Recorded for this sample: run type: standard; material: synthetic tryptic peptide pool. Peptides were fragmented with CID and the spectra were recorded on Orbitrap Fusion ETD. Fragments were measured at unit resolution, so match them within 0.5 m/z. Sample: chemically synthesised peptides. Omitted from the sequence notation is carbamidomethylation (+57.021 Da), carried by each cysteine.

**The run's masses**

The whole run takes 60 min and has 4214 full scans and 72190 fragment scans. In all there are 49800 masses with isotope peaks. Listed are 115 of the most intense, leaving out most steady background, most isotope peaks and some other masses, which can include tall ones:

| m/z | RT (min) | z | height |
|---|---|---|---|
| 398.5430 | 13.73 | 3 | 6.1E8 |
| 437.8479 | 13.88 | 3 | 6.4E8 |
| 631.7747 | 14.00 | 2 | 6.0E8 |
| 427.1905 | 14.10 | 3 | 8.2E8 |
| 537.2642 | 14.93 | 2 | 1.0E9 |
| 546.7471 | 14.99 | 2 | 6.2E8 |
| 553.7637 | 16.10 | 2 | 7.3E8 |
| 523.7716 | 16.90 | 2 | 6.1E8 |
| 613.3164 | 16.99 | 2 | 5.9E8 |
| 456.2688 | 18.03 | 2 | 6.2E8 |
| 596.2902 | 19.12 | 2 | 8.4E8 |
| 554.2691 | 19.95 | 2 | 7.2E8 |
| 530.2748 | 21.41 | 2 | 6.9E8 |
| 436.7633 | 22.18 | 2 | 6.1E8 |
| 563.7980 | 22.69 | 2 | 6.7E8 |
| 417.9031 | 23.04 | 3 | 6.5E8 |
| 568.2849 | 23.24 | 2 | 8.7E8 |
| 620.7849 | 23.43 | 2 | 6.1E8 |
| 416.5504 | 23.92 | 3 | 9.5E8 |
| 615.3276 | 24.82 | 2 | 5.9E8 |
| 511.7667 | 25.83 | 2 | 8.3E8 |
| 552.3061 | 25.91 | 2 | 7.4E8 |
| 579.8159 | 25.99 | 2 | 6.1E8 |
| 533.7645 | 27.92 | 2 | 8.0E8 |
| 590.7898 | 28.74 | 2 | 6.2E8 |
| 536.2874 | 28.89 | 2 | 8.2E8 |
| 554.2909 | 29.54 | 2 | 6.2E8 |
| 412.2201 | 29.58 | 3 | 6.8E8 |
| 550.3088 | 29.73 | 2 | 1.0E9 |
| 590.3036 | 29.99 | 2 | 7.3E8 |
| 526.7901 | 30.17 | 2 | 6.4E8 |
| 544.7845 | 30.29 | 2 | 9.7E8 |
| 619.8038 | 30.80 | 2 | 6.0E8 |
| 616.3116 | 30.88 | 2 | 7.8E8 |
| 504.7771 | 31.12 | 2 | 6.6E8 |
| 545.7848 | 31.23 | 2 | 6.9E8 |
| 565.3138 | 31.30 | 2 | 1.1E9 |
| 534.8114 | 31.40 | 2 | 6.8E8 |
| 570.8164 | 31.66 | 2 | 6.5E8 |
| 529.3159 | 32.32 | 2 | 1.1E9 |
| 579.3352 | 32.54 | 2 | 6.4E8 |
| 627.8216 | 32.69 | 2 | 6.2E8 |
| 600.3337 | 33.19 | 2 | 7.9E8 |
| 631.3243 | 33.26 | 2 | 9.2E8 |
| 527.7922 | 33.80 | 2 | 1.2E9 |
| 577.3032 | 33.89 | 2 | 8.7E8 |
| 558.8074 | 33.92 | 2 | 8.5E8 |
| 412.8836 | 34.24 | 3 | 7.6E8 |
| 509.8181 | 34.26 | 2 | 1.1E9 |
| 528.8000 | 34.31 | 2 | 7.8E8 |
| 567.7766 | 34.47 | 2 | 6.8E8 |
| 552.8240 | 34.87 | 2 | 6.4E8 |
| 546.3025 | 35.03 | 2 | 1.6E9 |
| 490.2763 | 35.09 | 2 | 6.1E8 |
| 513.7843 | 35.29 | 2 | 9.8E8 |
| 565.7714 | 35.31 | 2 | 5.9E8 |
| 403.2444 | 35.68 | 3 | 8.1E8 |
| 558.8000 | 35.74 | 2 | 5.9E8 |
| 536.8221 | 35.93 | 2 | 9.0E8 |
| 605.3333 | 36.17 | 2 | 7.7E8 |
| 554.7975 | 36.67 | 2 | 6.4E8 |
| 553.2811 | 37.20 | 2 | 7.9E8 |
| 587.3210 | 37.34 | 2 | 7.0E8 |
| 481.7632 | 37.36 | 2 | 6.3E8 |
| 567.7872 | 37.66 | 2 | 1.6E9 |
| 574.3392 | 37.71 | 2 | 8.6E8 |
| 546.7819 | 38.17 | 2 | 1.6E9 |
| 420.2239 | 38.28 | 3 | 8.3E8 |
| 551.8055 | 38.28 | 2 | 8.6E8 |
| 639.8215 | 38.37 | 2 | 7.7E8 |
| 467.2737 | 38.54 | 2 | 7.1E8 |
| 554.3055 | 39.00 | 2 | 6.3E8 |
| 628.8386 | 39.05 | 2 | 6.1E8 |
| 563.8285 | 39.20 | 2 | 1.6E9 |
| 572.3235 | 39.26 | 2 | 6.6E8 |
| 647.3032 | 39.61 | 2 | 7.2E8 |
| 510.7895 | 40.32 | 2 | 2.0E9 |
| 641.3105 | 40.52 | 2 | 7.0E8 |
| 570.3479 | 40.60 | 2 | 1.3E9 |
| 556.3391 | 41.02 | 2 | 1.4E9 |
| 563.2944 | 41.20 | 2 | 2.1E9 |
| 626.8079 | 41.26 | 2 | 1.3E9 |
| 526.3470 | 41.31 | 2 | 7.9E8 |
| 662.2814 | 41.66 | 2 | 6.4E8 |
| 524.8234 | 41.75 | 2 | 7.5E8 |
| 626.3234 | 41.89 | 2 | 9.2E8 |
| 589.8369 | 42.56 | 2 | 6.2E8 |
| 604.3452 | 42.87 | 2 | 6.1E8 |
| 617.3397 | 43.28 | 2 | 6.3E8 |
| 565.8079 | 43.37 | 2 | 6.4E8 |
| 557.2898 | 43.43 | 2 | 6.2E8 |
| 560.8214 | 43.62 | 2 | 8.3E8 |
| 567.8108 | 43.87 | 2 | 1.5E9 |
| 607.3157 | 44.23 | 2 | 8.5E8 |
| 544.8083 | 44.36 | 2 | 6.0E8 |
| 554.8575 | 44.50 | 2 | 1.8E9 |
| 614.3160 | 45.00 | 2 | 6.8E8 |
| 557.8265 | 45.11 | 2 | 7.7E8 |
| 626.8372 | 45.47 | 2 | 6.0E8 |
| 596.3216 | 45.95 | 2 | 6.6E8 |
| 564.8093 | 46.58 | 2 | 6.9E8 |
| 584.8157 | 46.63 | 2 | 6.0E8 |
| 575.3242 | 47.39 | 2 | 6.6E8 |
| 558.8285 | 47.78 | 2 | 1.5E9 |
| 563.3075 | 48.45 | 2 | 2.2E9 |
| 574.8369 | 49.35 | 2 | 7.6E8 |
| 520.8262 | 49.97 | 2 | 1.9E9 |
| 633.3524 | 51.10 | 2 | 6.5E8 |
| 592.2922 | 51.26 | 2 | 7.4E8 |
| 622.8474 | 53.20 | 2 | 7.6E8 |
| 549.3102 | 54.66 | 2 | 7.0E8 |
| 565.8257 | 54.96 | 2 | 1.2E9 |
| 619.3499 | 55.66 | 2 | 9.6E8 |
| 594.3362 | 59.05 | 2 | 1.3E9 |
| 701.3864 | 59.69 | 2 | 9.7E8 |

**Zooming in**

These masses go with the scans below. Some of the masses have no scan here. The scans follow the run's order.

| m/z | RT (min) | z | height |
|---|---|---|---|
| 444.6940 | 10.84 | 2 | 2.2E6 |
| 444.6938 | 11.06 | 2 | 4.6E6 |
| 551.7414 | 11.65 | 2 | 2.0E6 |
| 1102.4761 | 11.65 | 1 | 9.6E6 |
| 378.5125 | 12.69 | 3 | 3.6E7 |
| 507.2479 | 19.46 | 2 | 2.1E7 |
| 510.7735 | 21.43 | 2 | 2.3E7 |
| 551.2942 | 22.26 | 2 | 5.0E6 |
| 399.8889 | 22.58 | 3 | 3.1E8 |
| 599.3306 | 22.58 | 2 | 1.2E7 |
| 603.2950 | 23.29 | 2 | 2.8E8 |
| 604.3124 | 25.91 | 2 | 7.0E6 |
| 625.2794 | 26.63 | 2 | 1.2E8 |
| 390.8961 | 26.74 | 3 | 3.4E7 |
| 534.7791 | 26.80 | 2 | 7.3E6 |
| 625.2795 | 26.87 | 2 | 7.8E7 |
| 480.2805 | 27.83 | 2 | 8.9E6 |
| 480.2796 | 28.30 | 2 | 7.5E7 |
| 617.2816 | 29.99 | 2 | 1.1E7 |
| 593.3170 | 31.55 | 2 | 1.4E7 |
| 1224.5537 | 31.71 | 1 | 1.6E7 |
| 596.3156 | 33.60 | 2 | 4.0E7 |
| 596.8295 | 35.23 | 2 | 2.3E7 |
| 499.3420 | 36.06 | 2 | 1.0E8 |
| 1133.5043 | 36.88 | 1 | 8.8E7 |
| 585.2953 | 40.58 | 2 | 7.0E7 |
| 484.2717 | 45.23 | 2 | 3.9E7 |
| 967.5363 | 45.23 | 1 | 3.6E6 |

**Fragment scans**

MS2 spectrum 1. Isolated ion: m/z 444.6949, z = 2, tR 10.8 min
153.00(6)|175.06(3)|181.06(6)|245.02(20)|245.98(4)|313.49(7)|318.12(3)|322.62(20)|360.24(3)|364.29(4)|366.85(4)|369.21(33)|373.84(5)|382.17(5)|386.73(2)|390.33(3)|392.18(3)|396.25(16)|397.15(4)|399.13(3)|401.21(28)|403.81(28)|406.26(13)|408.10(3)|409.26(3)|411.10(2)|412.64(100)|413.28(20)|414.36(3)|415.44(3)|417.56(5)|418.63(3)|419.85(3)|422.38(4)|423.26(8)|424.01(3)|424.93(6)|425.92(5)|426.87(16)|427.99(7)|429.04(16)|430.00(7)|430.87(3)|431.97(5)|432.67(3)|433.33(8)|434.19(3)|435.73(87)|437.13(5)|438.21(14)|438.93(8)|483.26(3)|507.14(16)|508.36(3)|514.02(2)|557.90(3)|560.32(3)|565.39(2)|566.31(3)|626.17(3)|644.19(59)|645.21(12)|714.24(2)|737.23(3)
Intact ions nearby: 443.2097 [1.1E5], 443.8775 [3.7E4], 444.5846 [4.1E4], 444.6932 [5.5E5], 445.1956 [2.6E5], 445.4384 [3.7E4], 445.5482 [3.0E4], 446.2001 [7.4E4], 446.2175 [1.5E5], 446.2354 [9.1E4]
ID: PM(+15.99)HTCAR, high, 99%
Marked peaks:
  175.06 y1
  406.26 y3
  507.14 y4
  644.19 y5
  322.62 y5++
  396.25 y6++
  245.02 b2
  382.17 b3
  483.26 b4
  714.24 b6
  435.73 prec-H2O++
  645.21 y5 iso1

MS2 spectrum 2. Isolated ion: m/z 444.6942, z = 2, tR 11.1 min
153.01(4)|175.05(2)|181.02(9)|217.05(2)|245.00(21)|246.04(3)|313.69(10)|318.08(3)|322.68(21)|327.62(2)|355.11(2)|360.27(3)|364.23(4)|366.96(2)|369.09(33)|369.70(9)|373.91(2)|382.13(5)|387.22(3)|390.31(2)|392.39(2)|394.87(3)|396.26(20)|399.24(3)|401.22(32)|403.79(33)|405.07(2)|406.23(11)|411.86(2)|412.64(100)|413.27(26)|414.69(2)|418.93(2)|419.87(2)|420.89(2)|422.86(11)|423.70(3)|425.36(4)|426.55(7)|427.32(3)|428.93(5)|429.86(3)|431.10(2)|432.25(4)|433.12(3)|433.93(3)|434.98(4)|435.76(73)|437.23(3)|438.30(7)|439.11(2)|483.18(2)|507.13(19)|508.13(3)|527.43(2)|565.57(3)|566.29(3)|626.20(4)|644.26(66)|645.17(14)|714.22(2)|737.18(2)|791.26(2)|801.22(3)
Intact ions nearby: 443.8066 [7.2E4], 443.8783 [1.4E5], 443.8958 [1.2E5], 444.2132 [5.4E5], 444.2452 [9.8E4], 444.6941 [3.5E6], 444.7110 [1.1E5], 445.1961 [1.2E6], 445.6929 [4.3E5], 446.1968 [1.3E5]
Same precursor as scan 1 and at about the same time. The peaks in common include that scan's b2, b3, y3, y4, y5, y5++ and y6++.
ID: PM(+15.99)HTCAR, high, 99%
Marked peaks:
  406.23 y3
  507.13 y4
  644.26 y5
  322.68 y5++
  791.26 y6
  396.26 y6++
  245.00 b2
  382.13 b3
  364.23 b3-H2O
  435.76 prec-H2O++
  508.13 y4 iso1
  645.17 y5 iso1

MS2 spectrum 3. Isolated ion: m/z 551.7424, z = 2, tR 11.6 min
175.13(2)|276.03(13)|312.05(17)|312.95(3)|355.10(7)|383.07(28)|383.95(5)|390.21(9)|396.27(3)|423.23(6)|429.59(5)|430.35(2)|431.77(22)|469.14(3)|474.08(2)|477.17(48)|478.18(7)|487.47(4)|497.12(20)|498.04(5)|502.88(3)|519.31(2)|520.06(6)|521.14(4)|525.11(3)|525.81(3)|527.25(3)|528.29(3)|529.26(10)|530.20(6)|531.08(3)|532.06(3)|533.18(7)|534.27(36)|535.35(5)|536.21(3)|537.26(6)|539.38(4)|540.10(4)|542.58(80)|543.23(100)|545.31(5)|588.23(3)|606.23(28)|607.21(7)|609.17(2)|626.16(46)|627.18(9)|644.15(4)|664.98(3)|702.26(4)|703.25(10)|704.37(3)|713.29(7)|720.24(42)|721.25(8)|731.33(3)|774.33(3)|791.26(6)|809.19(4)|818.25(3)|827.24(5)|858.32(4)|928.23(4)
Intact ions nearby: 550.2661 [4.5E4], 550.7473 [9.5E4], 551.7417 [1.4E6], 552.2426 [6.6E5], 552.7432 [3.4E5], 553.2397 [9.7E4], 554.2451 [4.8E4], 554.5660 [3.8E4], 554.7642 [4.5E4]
ID: (-17.03)-QEAANESNTR, high, 99%
Marked peaks:
  175.13 y1
  276.03 y2
  390.21 y3
  477.17 y4
  606.23 y5
  720.24 y6
  791.26 y7
  431.77 y8++
  312.05 b3
  383.07 b4
  497.12 b5
  626.16 b6
  713.29 b7
  827.24 b8
  928.23 b9
  588.23 y5-H2O
  702.26 y6-H2O
  703.25 y6-NH3
  774.33 y7-NH3
  609.17 b6-NH3
  809.19 b8-H2O
  355.10 a4
  469.14 a5
  542.58 prec-H2O++
  383.95 b4 iso1
  478.18 y4 iso1
  498.04 b5 iso1
  607.21 y5 iso1
  627.18 b6 iso1
  704.37 y6-NH3 iso1
  721.25 y6 iso1

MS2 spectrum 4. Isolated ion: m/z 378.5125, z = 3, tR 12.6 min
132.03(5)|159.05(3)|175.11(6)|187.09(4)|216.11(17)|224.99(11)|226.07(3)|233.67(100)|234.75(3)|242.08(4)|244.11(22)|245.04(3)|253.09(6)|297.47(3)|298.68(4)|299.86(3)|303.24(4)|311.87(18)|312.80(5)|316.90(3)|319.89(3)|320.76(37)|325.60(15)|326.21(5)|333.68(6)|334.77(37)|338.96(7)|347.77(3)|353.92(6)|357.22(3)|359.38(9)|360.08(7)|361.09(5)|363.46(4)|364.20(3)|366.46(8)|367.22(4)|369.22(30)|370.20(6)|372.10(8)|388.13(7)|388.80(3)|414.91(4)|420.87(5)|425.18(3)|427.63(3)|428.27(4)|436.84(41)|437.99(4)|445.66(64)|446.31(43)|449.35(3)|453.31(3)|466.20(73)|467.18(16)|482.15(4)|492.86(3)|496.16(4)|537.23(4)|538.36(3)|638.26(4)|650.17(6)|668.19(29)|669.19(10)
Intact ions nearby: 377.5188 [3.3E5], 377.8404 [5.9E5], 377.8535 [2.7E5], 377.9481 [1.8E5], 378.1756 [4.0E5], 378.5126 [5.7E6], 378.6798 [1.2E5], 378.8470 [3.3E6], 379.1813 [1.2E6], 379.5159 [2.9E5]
ID: GWDHTAPGHR, high, 99%
Marked peaks:
  175.11 y1
  369.22 y3
  466.20 y4
  233.67 y4++
  537.23 y5
  638.26 y6
  445.66 y8++
  244.11 b2
  496.16 b4
  668.19 b6
  334.77 b6++
  320.76 b9+++
  436.84 y8-H2O++
  325.60 b6-H2O++
  216.11 a2
  159.05 Imm-W
  370.20 y3 iso1
  467.18 y4 iso1
  669.19 b6 iso1

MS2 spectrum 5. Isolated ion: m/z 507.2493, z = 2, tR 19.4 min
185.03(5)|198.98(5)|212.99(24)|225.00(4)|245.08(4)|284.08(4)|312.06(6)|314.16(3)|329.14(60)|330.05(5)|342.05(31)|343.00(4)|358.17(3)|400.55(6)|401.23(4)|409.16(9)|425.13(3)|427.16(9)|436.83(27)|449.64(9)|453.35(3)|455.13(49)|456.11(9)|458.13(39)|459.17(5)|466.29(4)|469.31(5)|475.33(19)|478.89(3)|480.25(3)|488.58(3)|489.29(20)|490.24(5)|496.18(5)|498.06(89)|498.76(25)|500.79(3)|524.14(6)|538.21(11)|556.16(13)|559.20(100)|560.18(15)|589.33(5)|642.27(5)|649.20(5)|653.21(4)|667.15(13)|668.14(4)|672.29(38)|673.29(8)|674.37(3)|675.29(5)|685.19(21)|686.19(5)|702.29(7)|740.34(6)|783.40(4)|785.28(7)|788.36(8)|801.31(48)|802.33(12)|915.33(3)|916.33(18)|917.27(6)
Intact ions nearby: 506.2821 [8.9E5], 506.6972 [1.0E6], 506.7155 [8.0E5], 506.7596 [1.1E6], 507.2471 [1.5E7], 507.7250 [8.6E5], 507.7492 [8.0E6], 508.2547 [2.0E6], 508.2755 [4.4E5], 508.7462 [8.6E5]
ID: PDELTEPGR, high, 99%
Marked peaks:
  329.14 y3
  458.13 y4
  559.20 y5
  672.29 y6
  801.31 y7
  916.33 y8
  212.99 b2
  342.05 b3
  455.13 b4
  556.16 b5
  685.19 b6
  312.06 y3-NH3
  783.40 y7-H2O
  449.64 y8-H2O++
  538.21 b5-H2O
  667.15 b6-H2O
  185.03 a2
  427.16 a4
  498.06 prec-H2O++
  456.11 b4 iso1
  459.17 y4 iso1
  560.18 y5 iso1
  668.14 b6-H2O iso1
  673.29 y6 iso1
  686.19 b6 iso1
  802.33 y7 iso1
  917.27 y8 iso1

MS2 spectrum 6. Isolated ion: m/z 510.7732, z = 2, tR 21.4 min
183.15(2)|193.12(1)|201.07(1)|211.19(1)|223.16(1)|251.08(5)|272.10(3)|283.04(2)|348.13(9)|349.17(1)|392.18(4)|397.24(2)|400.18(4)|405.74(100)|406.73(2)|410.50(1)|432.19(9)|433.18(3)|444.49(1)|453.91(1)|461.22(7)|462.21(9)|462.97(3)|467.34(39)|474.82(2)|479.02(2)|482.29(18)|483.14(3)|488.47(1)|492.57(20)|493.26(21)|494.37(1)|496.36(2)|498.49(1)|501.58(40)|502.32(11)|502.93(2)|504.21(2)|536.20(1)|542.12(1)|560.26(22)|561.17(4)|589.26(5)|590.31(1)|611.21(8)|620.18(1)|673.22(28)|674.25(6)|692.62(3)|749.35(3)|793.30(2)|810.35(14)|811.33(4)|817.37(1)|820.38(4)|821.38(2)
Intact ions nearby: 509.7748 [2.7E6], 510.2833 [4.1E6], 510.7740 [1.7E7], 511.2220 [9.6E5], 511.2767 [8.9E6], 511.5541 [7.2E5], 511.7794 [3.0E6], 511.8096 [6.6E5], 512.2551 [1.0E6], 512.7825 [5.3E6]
ID: PLHLQCPR, high, 99%
Marked peaks:
  272.10 y2
  432.19 y3
  560.26 y4
  673.22 y5
  810.35 y6
  405.74 y6++
  462.21 y7++
  348.13 b3
  461.22 b4
  589.26 b5
  749.35 b6
  501.58 prec-H2O++
  433.18 y3 iso1
  561.17 y4 iso1
  590.31 b5 iso1
  674.25 y5 iso1
  811.33 y6 iso1

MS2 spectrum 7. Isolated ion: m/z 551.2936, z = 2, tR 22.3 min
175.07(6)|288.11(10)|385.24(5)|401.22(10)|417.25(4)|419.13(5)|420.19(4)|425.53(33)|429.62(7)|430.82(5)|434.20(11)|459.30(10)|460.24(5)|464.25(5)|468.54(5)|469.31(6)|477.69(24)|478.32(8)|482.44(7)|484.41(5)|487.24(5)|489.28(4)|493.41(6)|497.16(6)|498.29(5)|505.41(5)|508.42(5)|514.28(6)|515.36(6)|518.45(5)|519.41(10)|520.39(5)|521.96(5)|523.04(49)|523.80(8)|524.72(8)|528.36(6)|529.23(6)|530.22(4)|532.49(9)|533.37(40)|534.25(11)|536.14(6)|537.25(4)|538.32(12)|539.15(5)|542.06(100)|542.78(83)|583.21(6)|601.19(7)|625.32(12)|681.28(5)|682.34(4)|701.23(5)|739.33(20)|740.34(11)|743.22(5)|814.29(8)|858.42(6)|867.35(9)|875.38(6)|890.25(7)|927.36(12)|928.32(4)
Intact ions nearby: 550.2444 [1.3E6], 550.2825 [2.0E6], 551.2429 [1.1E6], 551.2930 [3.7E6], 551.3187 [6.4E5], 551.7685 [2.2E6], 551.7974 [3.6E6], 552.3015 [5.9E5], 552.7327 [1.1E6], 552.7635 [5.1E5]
ID: FSQNSHLIR, high, 99%
Marked peaks:
  175.07 y1
  288.11 y2
  401.22 y3
  538.32 y4
  625.32 y5
  739.33 y6
  867.35 y7
  434.20 y7++
  477.69 y8++
  701.23 b6
  814.29 b7
  927.36 b8
  536.14 a5
  542.06 prec-H2O++
  539.15 y4 iso1
  740.34 y6 iso1
  928.32 b8 iso1

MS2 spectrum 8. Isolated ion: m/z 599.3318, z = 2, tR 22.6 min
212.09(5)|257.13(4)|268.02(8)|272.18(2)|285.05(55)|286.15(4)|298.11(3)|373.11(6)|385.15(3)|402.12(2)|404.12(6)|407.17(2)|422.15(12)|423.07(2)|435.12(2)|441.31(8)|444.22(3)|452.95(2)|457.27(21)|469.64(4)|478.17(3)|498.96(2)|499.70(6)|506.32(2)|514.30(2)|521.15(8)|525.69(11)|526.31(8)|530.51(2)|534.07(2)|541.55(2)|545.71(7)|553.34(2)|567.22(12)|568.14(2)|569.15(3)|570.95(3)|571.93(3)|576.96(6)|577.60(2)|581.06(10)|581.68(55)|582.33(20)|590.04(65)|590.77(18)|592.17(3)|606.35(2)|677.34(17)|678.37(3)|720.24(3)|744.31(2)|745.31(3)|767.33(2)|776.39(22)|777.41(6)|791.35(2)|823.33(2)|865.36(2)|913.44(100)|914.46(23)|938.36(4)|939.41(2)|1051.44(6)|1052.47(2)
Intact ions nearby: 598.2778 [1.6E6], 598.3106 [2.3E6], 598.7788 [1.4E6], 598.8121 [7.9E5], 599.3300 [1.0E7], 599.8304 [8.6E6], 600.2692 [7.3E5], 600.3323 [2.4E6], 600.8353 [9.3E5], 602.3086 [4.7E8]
ID: FHHVAQAFLK, high, 99%
Marked peaks:
  407.17 y3
  478.17 y4
  677.34 y6
  776.39 y7
  913.44 y8
  457.27 y8++
  525.69 y9++
  285.05 b2
  422.15 b3
  521.15 b4
  592.17 b5
  720.24 b6
  791.35 b7
  938.36 b8
  1051.44 b9
  404.12 b3-H2O
  257.13 a2
  590.04 prec-H2O++
  423.07 b3 iso1
  678.37 y6 iso1
  777.41 y7 iso1
  914.46 y8 iso1
  939.41 b8 iso1
  1052.47 b9 iso1

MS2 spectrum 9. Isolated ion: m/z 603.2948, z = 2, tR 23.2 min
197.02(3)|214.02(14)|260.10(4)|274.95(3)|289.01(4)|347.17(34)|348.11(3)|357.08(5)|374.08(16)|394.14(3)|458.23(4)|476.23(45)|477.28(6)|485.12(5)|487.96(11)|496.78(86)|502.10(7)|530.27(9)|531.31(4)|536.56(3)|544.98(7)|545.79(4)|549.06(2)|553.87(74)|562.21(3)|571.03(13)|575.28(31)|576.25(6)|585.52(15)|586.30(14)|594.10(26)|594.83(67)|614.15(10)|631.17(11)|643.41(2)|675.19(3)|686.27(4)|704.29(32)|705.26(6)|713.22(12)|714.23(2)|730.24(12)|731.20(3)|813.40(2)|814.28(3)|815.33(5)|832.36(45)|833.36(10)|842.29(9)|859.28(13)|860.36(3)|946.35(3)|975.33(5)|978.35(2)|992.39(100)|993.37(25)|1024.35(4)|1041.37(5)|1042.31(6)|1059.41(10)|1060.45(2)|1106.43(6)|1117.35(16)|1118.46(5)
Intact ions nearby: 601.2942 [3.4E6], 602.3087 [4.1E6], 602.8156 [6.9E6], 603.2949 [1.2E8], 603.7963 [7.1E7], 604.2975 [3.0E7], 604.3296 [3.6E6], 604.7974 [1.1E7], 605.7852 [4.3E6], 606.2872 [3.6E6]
ID: VNCQEVESLK, high, 99%
Marked peaks:
  260.10 y2
  347.17 y3
  476.23 y4
  575.28 y5
  704.29 y6
  832.36 y7
  992.39 y8
  496.78 y8++
  1106.43 y9
  553.87 y9++
  214.02 b2
  374.08 b3
  502.10 b4
  631.17 b5
  730.24 b6
  859.28 b7
  946.35 b8
  1059.41 b9
  458.23 y4-H2O
  686.27 y6-H2O
  814.28 y7-H2O
  815.33 y7-NH3
  975.33 y8-NH3
  197.02 b2-NH3
  357.08 b3-NH3
  485.12 b4-NH3
  614.15 b5-NH3
  713.22 b6-NH3
  842.29 b7-NH3
  1041.37 b9-H2O
  1042.31 b9-NH3
  594.10 prec-H2O++
  477.28 y4 iso1
  576.25 y5 iso1
  705.26 y6 iso1
  714.23 b6-NH3 iso1
  731.20 b6 iso1
  833.36 y7 iso1
  860.36 b7 iso1
  993.37 y8 iso1
  1060.45 b9 iso1

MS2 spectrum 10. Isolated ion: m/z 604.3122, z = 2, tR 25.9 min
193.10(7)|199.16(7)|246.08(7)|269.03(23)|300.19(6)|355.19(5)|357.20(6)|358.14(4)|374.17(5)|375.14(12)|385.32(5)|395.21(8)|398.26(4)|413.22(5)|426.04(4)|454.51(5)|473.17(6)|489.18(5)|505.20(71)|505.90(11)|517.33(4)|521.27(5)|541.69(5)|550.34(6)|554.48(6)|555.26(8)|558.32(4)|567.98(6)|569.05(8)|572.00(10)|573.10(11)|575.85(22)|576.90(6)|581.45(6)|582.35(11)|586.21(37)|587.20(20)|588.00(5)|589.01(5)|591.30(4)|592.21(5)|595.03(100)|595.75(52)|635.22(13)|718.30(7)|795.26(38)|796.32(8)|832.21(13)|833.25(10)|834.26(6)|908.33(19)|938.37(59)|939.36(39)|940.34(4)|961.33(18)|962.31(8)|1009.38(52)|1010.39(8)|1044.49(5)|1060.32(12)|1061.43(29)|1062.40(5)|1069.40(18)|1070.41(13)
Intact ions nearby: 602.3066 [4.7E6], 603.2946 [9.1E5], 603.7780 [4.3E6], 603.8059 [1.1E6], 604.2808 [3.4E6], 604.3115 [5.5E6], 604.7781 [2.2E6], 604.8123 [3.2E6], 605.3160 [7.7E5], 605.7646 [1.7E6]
ID: VVTLCNM(+15.99)NIK, high, 99%
Marked peaks:
  374.17 y3
  521.27 y4
  635.22 y5
  795.26 y6
  398.26 y6++
  908.33 y7
  1009.38 y8
  505.20 y8++
  199.16 b2
  300.19 b3
  413.22 b4
  573.10 b5
  834.26 b7
  1061.43 b9
  357.20 y3-NH3
  395.21 b4-H2O
  1044.49 b9-NH3
  385.32 a4
  555.26 b5-H2O or y9++
  595.03 prec-H2O++
  796.32 y6 iso1
  1010.39 y8 iso1
  1062.40 b9 iso1

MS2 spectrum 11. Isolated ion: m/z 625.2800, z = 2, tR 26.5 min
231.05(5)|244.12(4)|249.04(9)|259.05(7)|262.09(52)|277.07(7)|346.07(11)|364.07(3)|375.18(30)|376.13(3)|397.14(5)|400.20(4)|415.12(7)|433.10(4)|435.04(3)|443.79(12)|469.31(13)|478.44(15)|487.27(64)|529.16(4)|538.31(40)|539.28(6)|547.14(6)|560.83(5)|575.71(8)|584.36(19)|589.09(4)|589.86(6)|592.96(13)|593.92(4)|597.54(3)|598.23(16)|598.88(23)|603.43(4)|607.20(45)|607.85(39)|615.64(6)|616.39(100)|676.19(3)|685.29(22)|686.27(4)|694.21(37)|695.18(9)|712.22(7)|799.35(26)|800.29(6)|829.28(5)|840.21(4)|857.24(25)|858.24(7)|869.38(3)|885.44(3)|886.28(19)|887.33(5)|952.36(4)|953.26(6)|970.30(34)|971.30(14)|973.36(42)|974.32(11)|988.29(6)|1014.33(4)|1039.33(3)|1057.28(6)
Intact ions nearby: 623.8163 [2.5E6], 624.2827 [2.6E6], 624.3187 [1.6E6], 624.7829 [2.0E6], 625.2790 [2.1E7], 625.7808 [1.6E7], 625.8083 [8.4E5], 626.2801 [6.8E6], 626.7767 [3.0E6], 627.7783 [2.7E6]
ID: EFSSNM(+15.99)YLSR, high, 99%
Marked peaks:
  262.09 y2
  375.18 y3
  538.31 y4
  685.29 y5
  799.35 y6
  400.20 y6++
  886.28 y7
  443.79 y7++
  973.36 y8
  487.27 y8++
  560.83 y9++
  277.07 b2
  364.07 b3
  712.22 b6
  988.29 b8
  244.12 y2-H2O
  869.38 y7-NH3
  259.05 b2-H2O
  346.07 b3-H2O
  433.10 b4-H2O
  547.14 b5-H2O
  694.21 b6-H2O
  857.24 b7-H2O
  970.30 b8-H2O
  1057.28 b9-H2O
  249.04 a2
  616.39 prec-H2O++
  376.13 y3 iso1
  539.28 y4 iso1
  686.27 y5 iso1
  800.29 y6 iso1
  887.33 y7 iso1
  974.32 y8 iso1

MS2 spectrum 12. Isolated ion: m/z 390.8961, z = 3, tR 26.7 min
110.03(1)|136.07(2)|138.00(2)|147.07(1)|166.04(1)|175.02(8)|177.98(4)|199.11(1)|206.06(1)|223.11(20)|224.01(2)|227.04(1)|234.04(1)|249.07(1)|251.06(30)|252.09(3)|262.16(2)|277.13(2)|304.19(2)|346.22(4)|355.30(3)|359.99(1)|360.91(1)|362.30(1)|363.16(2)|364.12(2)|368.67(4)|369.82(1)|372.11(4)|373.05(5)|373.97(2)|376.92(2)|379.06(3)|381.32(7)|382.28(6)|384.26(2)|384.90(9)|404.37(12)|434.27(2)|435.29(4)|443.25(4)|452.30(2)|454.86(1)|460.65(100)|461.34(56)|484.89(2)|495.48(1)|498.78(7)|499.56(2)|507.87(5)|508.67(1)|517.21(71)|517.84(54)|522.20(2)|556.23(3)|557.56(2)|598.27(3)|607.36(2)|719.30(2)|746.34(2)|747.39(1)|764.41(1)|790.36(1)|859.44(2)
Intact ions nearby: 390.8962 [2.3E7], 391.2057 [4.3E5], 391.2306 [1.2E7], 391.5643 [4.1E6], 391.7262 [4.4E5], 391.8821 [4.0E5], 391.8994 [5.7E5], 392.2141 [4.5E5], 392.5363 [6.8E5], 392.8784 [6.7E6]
ID: HLIPTSHPIR, fairly high, 95%
Marked peaks:
  175.02 y1
  522.20 y4
  404.37 y7++
  460.65 y8++
  517.21 y9++
  251.06 b2
  364.12 b3
  498.78 b9++
  346.22 b3-H2O
  443.25 b4-H2O
  223.11 a2

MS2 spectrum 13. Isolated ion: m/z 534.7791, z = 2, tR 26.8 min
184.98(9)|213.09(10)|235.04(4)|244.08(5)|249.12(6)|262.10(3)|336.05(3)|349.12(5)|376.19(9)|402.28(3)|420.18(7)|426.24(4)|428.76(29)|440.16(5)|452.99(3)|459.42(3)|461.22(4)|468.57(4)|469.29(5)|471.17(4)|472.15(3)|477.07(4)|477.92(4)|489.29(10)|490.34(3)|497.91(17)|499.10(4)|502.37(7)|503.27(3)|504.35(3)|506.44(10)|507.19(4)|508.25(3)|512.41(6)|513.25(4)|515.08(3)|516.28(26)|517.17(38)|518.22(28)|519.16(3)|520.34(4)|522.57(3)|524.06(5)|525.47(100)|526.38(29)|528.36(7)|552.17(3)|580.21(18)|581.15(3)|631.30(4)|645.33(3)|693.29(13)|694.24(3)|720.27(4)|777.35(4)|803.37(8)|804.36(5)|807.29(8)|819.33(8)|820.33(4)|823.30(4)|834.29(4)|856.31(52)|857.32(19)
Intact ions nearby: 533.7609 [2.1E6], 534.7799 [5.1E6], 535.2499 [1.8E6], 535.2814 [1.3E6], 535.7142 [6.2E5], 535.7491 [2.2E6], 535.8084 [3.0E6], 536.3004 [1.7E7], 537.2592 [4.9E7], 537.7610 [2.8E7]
ID: VIYICASSR, high, 99%
Marked peaks:
  262.10 y2
  349.12 y3
  420.18 y4
  580.21 y5
  693.29 y6
  856.31 y7
  428.76 y7++
  213.09 b2
  376.19 b3
  489.29 b4
  720.27 b6
  807.29 b7
  244.08 y2-H2O
  471.17 b4-H2O
  631.30 b5-H2O
  184.98 a2
  525.47 prec-H2O++
  490.34 b4 iso1
  581.15 y5 iso1
  694.24 y6 iso1
  857.32 y7 iso1

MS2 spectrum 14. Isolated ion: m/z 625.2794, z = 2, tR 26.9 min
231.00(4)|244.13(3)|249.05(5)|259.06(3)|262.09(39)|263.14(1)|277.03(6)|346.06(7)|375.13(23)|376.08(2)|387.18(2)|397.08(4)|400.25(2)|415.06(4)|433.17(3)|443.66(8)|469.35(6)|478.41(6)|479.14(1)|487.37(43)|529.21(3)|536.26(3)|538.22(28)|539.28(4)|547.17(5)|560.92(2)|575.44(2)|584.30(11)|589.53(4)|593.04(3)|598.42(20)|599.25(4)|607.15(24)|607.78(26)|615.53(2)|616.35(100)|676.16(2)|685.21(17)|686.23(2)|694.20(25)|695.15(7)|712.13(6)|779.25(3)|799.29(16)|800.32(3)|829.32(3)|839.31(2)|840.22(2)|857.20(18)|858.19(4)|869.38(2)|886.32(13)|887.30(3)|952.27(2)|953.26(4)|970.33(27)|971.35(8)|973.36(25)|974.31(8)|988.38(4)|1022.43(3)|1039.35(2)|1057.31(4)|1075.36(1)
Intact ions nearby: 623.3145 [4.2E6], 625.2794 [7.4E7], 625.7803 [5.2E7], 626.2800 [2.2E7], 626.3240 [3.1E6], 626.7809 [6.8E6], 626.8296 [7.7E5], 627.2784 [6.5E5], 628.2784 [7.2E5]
The same precursor as scan 11 and at about the same time. Shared peaks include that scan's y3, y4, y5, y6, y7, y7++, y8 and y8++.
ID: EFSSNM(+15.99)YLSR, high, 99%
Marked peaks:
  262.09 y2
  375.13 y3
  538.22 y4
  685.21 y5
  799.29 y6
  886.32 y7
  443.66 y7++
  973.36 y8
  487.37 y8++
  277.03 b2
  712.13 b6
  988.38 b8
  1075.36 b9
  244.13 y2-H2O
  259.06 b2-H2O
  346.06 b3-H2O
  433.17 b4-H2O
  547.17 b5-H2O
  694.20 b6-H2O
  857.20 b7-H2O
  970.33 b8-H2O
  1057.31 b9-H2O
  249.05 a2
  616.35 prec-H2O++
  376.08 y3 iso1
  539.28 y4 iso1
  686.23 y5 iso1
  800.32 y6 iso1
  887.30 y7 iso1
  971.35 b8-H2O iso1
  974.31 y8 iso1

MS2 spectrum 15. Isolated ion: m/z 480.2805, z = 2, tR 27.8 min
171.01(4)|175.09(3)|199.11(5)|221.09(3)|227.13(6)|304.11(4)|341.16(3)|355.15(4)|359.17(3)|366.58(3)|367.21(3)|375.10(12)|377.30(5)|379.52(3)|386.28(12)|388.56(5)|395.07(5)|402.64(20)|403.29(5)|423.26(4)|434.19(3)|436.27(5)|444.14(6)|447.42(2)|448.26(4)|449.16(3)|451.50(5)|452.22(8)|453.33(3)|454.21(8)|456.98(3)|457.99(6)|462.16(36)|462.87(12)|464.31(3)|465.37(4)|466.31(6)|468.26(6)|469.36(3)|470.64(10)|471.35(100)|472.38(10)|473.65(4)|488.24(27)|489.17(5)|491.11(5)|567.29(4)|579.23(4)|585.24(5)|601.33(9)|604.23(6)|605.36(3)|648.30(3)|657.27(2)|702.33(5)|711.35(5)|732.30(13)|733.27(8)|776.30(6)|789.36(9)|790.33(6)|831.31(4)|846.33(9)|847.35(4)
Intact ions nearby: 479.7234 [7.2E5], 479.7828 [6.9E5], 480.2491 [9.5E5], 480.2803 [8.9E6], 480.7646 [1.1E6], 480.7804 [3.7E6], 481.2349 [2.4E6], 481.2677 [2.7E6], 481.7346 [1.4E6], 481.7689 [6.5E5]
ID: LGSTILAER, high, 99%
Marked peaks:
  175.09 y1
  304.11 y2
  375.10 y3
  488.24 y4
  601.33 y5
  702.33 y6
  789.36 y7
  846.33 y8
  171.01 b2
  359.17 b4
  585.24 b6
  386.28 y7-H2O++
  341.16 b4-H2O
  454.21 b5-H2O
  567.29 b6-H2O
  471.35 prec-H2O++
  489.17 y4 iso1
  847.35 y8 iso1

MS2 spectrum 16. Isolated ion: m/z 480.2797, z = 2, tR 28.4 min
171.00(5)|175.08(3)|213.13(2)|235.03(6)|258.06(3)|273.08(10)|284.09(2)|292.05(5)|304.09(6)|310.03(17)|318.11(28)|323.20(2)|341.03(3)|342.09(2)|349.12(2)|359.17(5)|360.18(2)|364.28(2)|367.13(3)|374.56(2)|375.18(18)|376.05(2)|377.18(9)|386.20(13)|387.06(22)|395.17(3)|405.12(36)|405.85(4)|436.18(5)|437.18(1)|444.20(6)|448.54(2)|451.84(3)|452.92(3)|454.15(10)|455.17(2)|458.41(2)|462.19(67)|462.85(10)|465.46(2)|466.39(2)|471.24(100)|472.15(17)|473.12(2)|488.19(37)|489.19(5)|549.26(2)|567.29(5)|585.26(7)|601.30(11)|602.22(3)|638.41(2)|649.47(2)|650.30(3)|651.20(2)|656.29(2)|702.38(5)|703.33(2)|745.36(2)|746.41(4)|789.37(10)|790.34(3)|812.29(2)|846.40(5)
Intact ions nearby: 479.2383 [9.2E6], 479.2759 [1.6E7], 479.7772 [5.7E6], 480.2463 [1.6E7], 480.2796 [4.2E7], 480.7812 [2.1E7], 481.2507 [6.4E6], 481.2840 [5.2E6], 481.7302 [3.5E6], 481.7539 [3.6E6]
The same precursor as scan 15. Recurring here: that scan's y1, y2, y3, y4, y5, y6, y7 and y8.
ID: LGSTILAER, high, 99%
Marked peaks:
  175.08 y1
  304.09 y2
  375.18 y3
  488.19 y4
  601.30 y5
  702.38 y6
  789.37 y7
  395.17 y7++
  846.40 y8
  171.00 b2
  258.06 b3
  359.17 b4
  585.26 b6
  656.29 b7
  386.20 y7-H2O++
  341.03 b4-H2O
  454.15 b5-H2O
  567.29 b6-H2O
  638.41 b7-H2O
  444.20 a5
  471.24 prec-H2O++
  376.05 y3 iso1
  455.17 b5-H2O iso1
  489.19 y4 iso1
  602.22 y5 iso1
  703.33 y6 iso1
  790.34 y7 iso1

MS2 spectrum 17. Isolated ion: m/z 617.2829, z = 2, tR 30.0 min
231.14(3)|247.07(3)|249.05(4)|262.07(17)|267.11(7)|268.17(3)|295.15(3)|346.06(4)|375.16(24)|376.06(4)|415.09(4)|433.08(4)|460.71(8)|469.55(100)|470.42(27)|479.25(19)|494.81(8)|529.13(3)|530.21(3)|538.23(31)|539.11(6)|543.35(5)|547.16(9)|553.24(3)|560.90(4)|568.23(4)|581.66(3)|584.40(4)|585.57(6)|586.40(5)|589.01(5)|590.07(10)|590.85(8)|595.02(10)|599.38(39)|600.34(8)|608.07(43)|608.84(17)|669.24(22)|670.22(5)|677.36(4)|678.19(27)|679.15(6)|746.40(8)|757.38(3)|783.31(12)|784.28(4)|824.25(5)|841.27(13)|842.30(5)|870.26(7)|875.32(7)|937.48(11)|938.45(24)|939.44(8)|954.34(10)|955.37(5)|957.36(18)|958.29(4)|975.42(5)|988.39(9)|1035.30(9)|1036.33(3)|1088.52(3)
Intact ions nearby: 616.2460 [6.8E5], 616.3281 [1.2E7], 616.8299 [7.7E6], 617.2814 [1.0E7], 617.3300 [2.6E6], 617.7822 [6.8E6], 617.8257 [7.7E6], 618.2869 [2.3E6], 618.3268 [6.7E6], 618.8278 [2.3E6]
Relative to scan 14, this peptide measures about 15.99 Da lighter. The peaks in common include that scan's y2, y3 and y4. Shifted by that mass, divided by the ion's charge: that scan's y5 to 669.24, y6 to 783.31, y7 to 870.26, y8 to 957.36, y8++ to 479.25.
ID: EFSSNMYLSR, high, 99%
Marked peaks:
  262.07 y2
  375.16 y3
  538.23 y4
  669.24 y5
  783.31 y6
  870.26 y7
  957.36 y8
  479.25 y8++
  346.06 b3-H2O
  433.08 b4-H2O
  547.16 b5-H2O
  678.19 b6-H2O
  841.27 b7-H2O
  954.34 b8-H2O
  249.05 a2
  608.07 prec-H2O++
  376.06 y3 iso1
  539.11 y4 iso1
  670.22 y5 iso1
  784.28 y6 iso1
  958.29 y8 iso1

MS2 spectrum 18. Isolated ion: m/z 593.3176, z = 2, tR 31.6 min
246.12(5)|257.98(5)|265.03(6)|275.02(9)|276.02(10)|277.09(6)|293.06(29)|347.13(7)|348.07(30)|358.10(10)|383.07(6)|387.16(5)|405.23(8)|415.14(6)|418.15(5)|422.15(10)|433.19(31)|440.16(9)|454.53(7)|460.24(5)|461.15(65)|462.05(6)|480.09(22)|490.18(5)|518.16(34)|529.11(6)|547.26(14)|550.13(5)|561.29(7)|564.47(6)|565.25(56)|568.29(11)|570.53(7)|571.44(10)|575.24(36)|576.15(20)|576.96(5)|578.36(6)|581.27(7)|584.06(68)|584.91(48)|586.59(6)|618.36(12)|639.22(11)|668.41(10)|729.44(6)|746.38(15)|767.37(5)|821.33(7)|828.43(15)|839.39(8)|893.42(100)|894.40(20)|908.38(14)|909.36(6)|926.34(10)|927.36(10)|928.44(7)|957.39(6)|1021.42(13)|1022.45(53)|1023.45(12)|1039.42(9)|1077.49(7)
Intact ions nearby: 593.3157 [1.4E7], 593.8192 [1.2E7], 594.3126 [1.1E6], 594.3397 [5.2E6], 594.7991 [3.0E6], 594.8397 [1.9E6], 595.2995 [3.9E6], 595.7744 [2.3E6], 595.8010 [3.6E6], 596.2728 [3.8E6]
ID: (+26.02)-HEFQASLSLK, fairly high, 85%
Marked peaks:
  347.13 y3
  460.24 y4
  547.26 y5
  618.36 y6
  746.38 y7
  893.42 y8
  1022.45 y9
  293.06 b2
  440.16 b3
  568.29 b4
  639.22 b5
  839.39 b7
  926.34 b8
  1039.42 b9
  729.44 y7-NH3
  275.02 b2-H2O
  422.15 b3-H2O
  550.13 b4-H2O
  821.33 b7-H2O
  908.38 b8-H2O
  1021.42 b9-H2O
  265.03 a2
  584.06 prec-H2O++
  894.40 y8 iso1
  1023.45 y9 iso1

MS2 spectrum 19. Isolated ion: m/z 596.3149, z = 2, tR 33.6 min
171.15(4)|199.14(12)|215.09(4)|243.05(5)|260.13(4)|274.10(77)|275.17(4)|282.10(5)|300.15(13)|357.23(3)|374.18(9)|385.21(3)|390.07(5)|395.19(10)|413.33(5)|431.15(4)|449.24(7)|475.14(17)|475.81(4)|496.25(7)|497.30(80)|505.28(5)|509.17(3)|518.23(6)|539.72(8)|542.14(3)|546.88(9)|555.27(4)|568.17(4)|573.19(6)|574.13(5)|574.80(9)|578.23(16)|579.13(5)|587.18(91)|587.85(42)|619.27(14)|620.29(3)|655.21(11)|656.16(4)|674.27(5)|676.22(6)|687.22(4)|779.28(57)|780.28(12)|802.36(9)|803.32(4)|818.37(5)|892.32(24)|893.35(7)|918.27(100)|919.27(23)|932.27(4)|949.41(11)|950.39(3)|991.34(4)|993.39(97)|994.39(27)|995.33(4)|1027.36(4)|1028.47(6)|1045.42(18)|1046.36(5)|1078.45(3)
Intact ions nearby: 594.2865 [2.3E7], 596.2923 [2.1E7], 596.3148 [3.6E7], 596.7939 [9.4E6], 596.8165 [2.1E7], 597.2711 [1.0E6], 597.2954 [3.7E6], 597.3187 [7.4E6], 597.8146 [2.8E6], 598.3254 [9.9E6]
Compared with scan 10, the neutral mass is about 15.99 Da lighter. Recurring here: scan 10's b2, b3, b4, b5 and y3. Moved by the same mass: that scan's b7 to 818.37, b9 to 1045.42, y4 to 505.28, y5 to 619.27, y6 to 779.28.
ID: VVTLCNMNIK, high, 99%
Marked peaks:
  260.13 y2
  374.18 y3
  505.28 y4
  619.27 y5
  779.28 y6
  390.07 y6++
  892.32 y7
  993.39 y8
  497.30 y8++
  546.88 y9++
  199.14 b2
  300.15 b3
  413.33 b4
  573.19 b5
  687.22 b6
  818.37 b7
  932.27 b8
  1045.42 b9
  243.05 y2-NH3
  357.23 y3-NH3
  282.10 b3-H2O
  395.19 b4-H2O
  555.27 b5-H2O
  1027.36 b9-H2O
  1028.47 b9-NH3
  171.15 a2
  385.21 a4
  587.18 prec-H2O++
  620.29 y5 iso1
  780.28 y6 iso1
  893.35 y7 iso1
  994.39 y8 iso1
  1046.36 b9 iso1

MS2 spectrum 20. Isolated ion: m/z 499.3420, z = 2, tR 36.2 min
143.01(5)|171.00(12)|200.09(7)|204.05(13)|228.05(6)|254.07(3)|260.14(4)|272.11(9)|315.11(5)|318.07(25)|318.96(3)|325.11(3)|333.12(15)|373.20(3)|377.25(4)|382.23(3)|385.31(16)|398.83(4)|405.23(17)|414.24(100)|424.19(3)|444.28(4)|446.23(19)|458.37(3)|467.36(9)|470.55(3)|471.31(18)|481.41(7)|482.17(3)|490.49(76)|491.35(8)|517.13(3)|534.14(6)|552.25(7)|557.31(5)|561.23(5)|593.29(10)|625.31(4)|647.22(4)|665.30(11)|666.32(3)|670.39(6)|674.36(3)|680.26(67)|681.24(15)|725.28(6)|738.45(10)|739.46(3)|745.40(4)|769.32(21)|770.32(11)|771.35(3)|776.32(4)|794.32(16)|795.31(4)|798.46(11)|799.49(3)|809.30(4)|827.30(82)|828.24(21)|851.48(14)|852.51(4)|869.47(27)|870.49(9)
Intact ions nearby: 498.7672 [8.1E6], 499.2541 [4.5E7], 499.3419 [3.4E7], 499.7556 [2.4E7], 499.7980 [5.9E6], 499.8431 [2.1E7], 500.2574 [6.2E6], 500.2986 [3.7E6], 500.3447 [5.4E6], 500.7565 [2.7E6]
ID: KAQILALLK, high, 98%
Marked peaks:
  260.14 y2
  373.20 y3
  444.28 y4
  557.31 y5
  670.39 y6
  798.46 y7
  869.47 y8
  200.09 b2
  625.31 b6
  738.45 b7
  851.48 b8
  424.19 b4-NH3
  490.49 prec-H2O++
  739.46 b7 iso1
  799.49 y7 iso1
  870.49 y8 iso1

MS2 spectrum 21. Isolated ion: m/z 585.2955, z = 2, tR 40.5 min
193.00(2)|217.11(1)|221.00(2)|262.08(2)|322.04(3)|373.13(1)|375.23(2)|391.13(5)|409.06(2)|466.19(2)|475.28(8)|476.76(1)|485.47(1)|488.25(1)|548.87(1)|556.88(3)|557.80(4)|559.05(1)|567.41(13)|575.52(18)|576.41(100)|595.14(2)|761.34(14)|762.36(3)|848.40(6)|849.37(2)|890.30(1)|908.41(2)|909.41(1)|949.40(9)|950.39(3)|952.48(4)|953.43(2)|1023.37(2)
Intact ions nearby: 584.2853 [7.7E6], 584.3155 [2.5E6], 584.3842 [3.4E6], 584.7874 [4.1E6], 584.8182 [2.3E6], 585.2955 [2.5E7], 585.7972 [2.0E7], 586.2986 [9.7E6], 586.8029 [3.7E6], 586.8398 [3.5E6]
ID: GYTSWSLLDK, high, 99%
Marked peaks:
  262.08 y2
  488.25 y4
  761.34 y6
  848.40 y7
  949.40 y8
  475.28 y8++
  556.88 y9++
  221.00 b2
  322.04 b3
  409.06 b4
  595.14 b5
  908.41 b8
  1023.37 b9
  466.19 y8-H2O++
  391.13 b4-H2O
  193.00 a2
  576.41 prec-H2O++
  762.36 y6 iso1
  849.37 y7 iso1
  909.41 b8 iso1
  950.39 y8 iso1

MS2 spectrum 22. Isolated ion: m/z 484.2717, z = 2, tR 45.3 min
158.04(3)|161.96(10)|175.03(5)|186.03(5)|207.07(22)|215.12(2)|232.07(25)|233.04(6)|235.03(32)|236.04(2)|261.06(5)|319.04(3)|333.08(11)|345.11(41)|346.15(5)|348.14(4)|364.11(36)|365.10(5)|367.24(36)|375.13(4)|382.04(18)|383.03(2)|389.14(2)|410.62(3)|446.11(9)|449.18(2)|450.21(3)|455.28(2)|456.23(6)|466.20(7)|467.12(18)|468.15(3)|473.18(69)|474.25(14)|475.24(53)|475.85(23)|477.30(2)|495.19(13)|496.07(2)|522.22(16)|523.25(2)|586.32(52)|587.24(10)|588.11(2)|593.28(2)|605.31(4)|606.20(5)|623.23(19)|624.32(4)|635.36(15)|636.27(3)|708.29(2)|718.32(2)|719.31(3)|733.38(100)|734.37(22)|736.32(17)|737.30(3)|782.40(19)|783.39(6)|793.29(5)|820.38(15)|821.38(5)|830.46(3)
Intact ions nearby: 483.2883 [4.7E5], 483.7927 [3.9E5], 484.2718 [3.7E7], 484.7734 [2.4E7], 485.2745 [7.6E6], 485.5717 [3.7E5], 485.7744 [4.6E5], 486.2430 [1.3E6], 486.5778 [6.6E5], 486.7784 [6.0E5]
ID: NAFLFSIR, low, 55%
Marked peaks:
  175.03 y1
  375.13 y3
  522.22 y4
  635.36 y5
  782.40 y6
  186.03 b2
  333.08 b3
  446.11 b4
  593.28 b5
  793.29 b7
  475.24 prec-H2O++
  523.25 y4 iso1
  636.27 y5 iso1
  783.39 y6 iso1

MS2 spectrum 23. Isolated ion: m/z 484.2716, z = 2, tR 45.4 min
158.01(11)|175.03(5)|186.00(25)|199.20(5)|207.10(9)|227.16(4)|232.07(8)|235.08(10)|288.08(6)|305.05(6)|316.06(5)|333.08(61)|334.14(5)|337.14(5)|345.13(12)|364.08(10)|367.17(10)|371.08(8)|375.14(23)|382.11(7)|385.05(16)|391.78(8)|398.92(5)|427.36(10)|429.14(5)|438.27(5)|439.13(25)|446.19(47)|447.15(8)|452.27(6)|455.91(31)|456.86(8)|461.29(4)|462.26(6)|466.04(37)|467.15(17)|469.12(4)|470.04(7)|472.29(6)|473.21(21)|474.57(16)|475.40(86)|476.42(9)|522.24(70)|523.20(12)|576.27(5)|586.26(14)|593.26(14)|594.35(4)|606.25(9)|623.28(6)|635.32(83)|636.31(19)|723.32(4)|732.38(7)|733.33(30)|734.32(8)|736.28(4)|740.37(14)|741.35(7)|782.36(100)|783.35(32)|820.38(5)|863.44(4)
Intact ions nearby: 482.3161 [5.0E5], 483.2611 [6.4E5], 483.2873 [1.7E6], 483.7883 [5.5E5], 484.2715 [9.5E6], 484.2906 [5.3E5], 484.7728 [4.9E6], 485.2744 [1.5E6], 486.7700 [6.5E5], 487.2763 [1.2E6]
ID: NAFLFSIR, high, 99%
Marked peaks:
  175.03 y1
  288.08 y2
  375.14 y3
  522.24 y4
  635.32 y5
  782.36 y6
  391.78 y6++
  427.36 y7++
  186.00 b2
  333.08 b3
  446.19 b4
  593.26 b5
  316.06 b3-NH3
  429.14 b4-NH3
  576.27 b5-NH3
  305.05 a3
  158.01 a2 or y1-NH3
  475.40 prec-H2O++
  447.15 b4 iso1
  523.20 y4 iso1
  594.35 b5 iso1
  636.31 y5 iso1
  783.35 y6 iso1

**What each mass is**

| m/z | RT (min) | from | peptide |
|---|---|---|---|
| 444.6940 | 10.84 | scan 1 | PM(+15.99)HTCAR |
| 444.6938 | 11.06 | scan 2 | PM(+15.99)HTCAR |
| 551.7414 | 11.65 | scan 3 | (-17.03)-QEAANESNTR |
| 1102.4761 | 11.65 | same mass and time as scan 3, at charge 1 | (-17.03)-QEAANESNTR |
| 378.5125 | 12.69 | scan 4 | GWDHTAPGHR |
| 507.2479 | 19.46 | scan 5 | PDELTEPGR |
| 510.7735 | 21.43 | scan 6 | PLHLQCPR |
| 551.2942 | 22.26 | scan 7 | FSQNSHLIR |
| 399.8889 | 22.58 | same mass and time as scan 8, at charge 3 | FHHVAQAFLK |
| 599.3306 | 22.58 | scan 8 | FHHVAQAFLK |
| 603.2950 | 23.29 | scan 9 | VNCQEVESLK |
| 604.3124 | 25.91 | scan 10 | VVTLCNM(+15.99)NIK |
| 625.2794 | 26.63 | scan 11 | EFSSNM(+15.99)YLSR |
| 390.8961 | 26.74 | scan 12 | HLIPTSHPIR |
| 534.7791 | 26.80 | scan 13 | VIYICASSR |
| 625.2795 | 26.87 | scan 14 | EFSSNM(+15.99)YLSR |
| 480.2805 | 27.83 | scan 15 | LGSTILAER |
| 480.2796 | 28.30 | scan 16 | LGSTILAER |
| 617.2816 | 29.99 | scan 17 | EFSSNMYLSR |
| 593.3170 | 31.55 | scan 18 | (+26.02)-HEFQASLSLK |
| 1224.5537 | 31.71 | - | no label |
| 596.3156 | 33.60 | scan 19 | VVTLCNMNIK |
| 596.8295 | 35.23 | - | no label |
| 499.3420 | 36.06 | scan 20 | KAQILALLK |
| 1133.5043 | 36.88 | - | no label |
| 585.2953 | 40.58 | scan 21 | GYTSWSLLDK |
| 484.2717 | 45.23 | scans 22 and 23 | NAFLFSIR |
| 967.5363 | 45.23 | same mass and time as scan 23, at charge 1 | NAFLFSIR |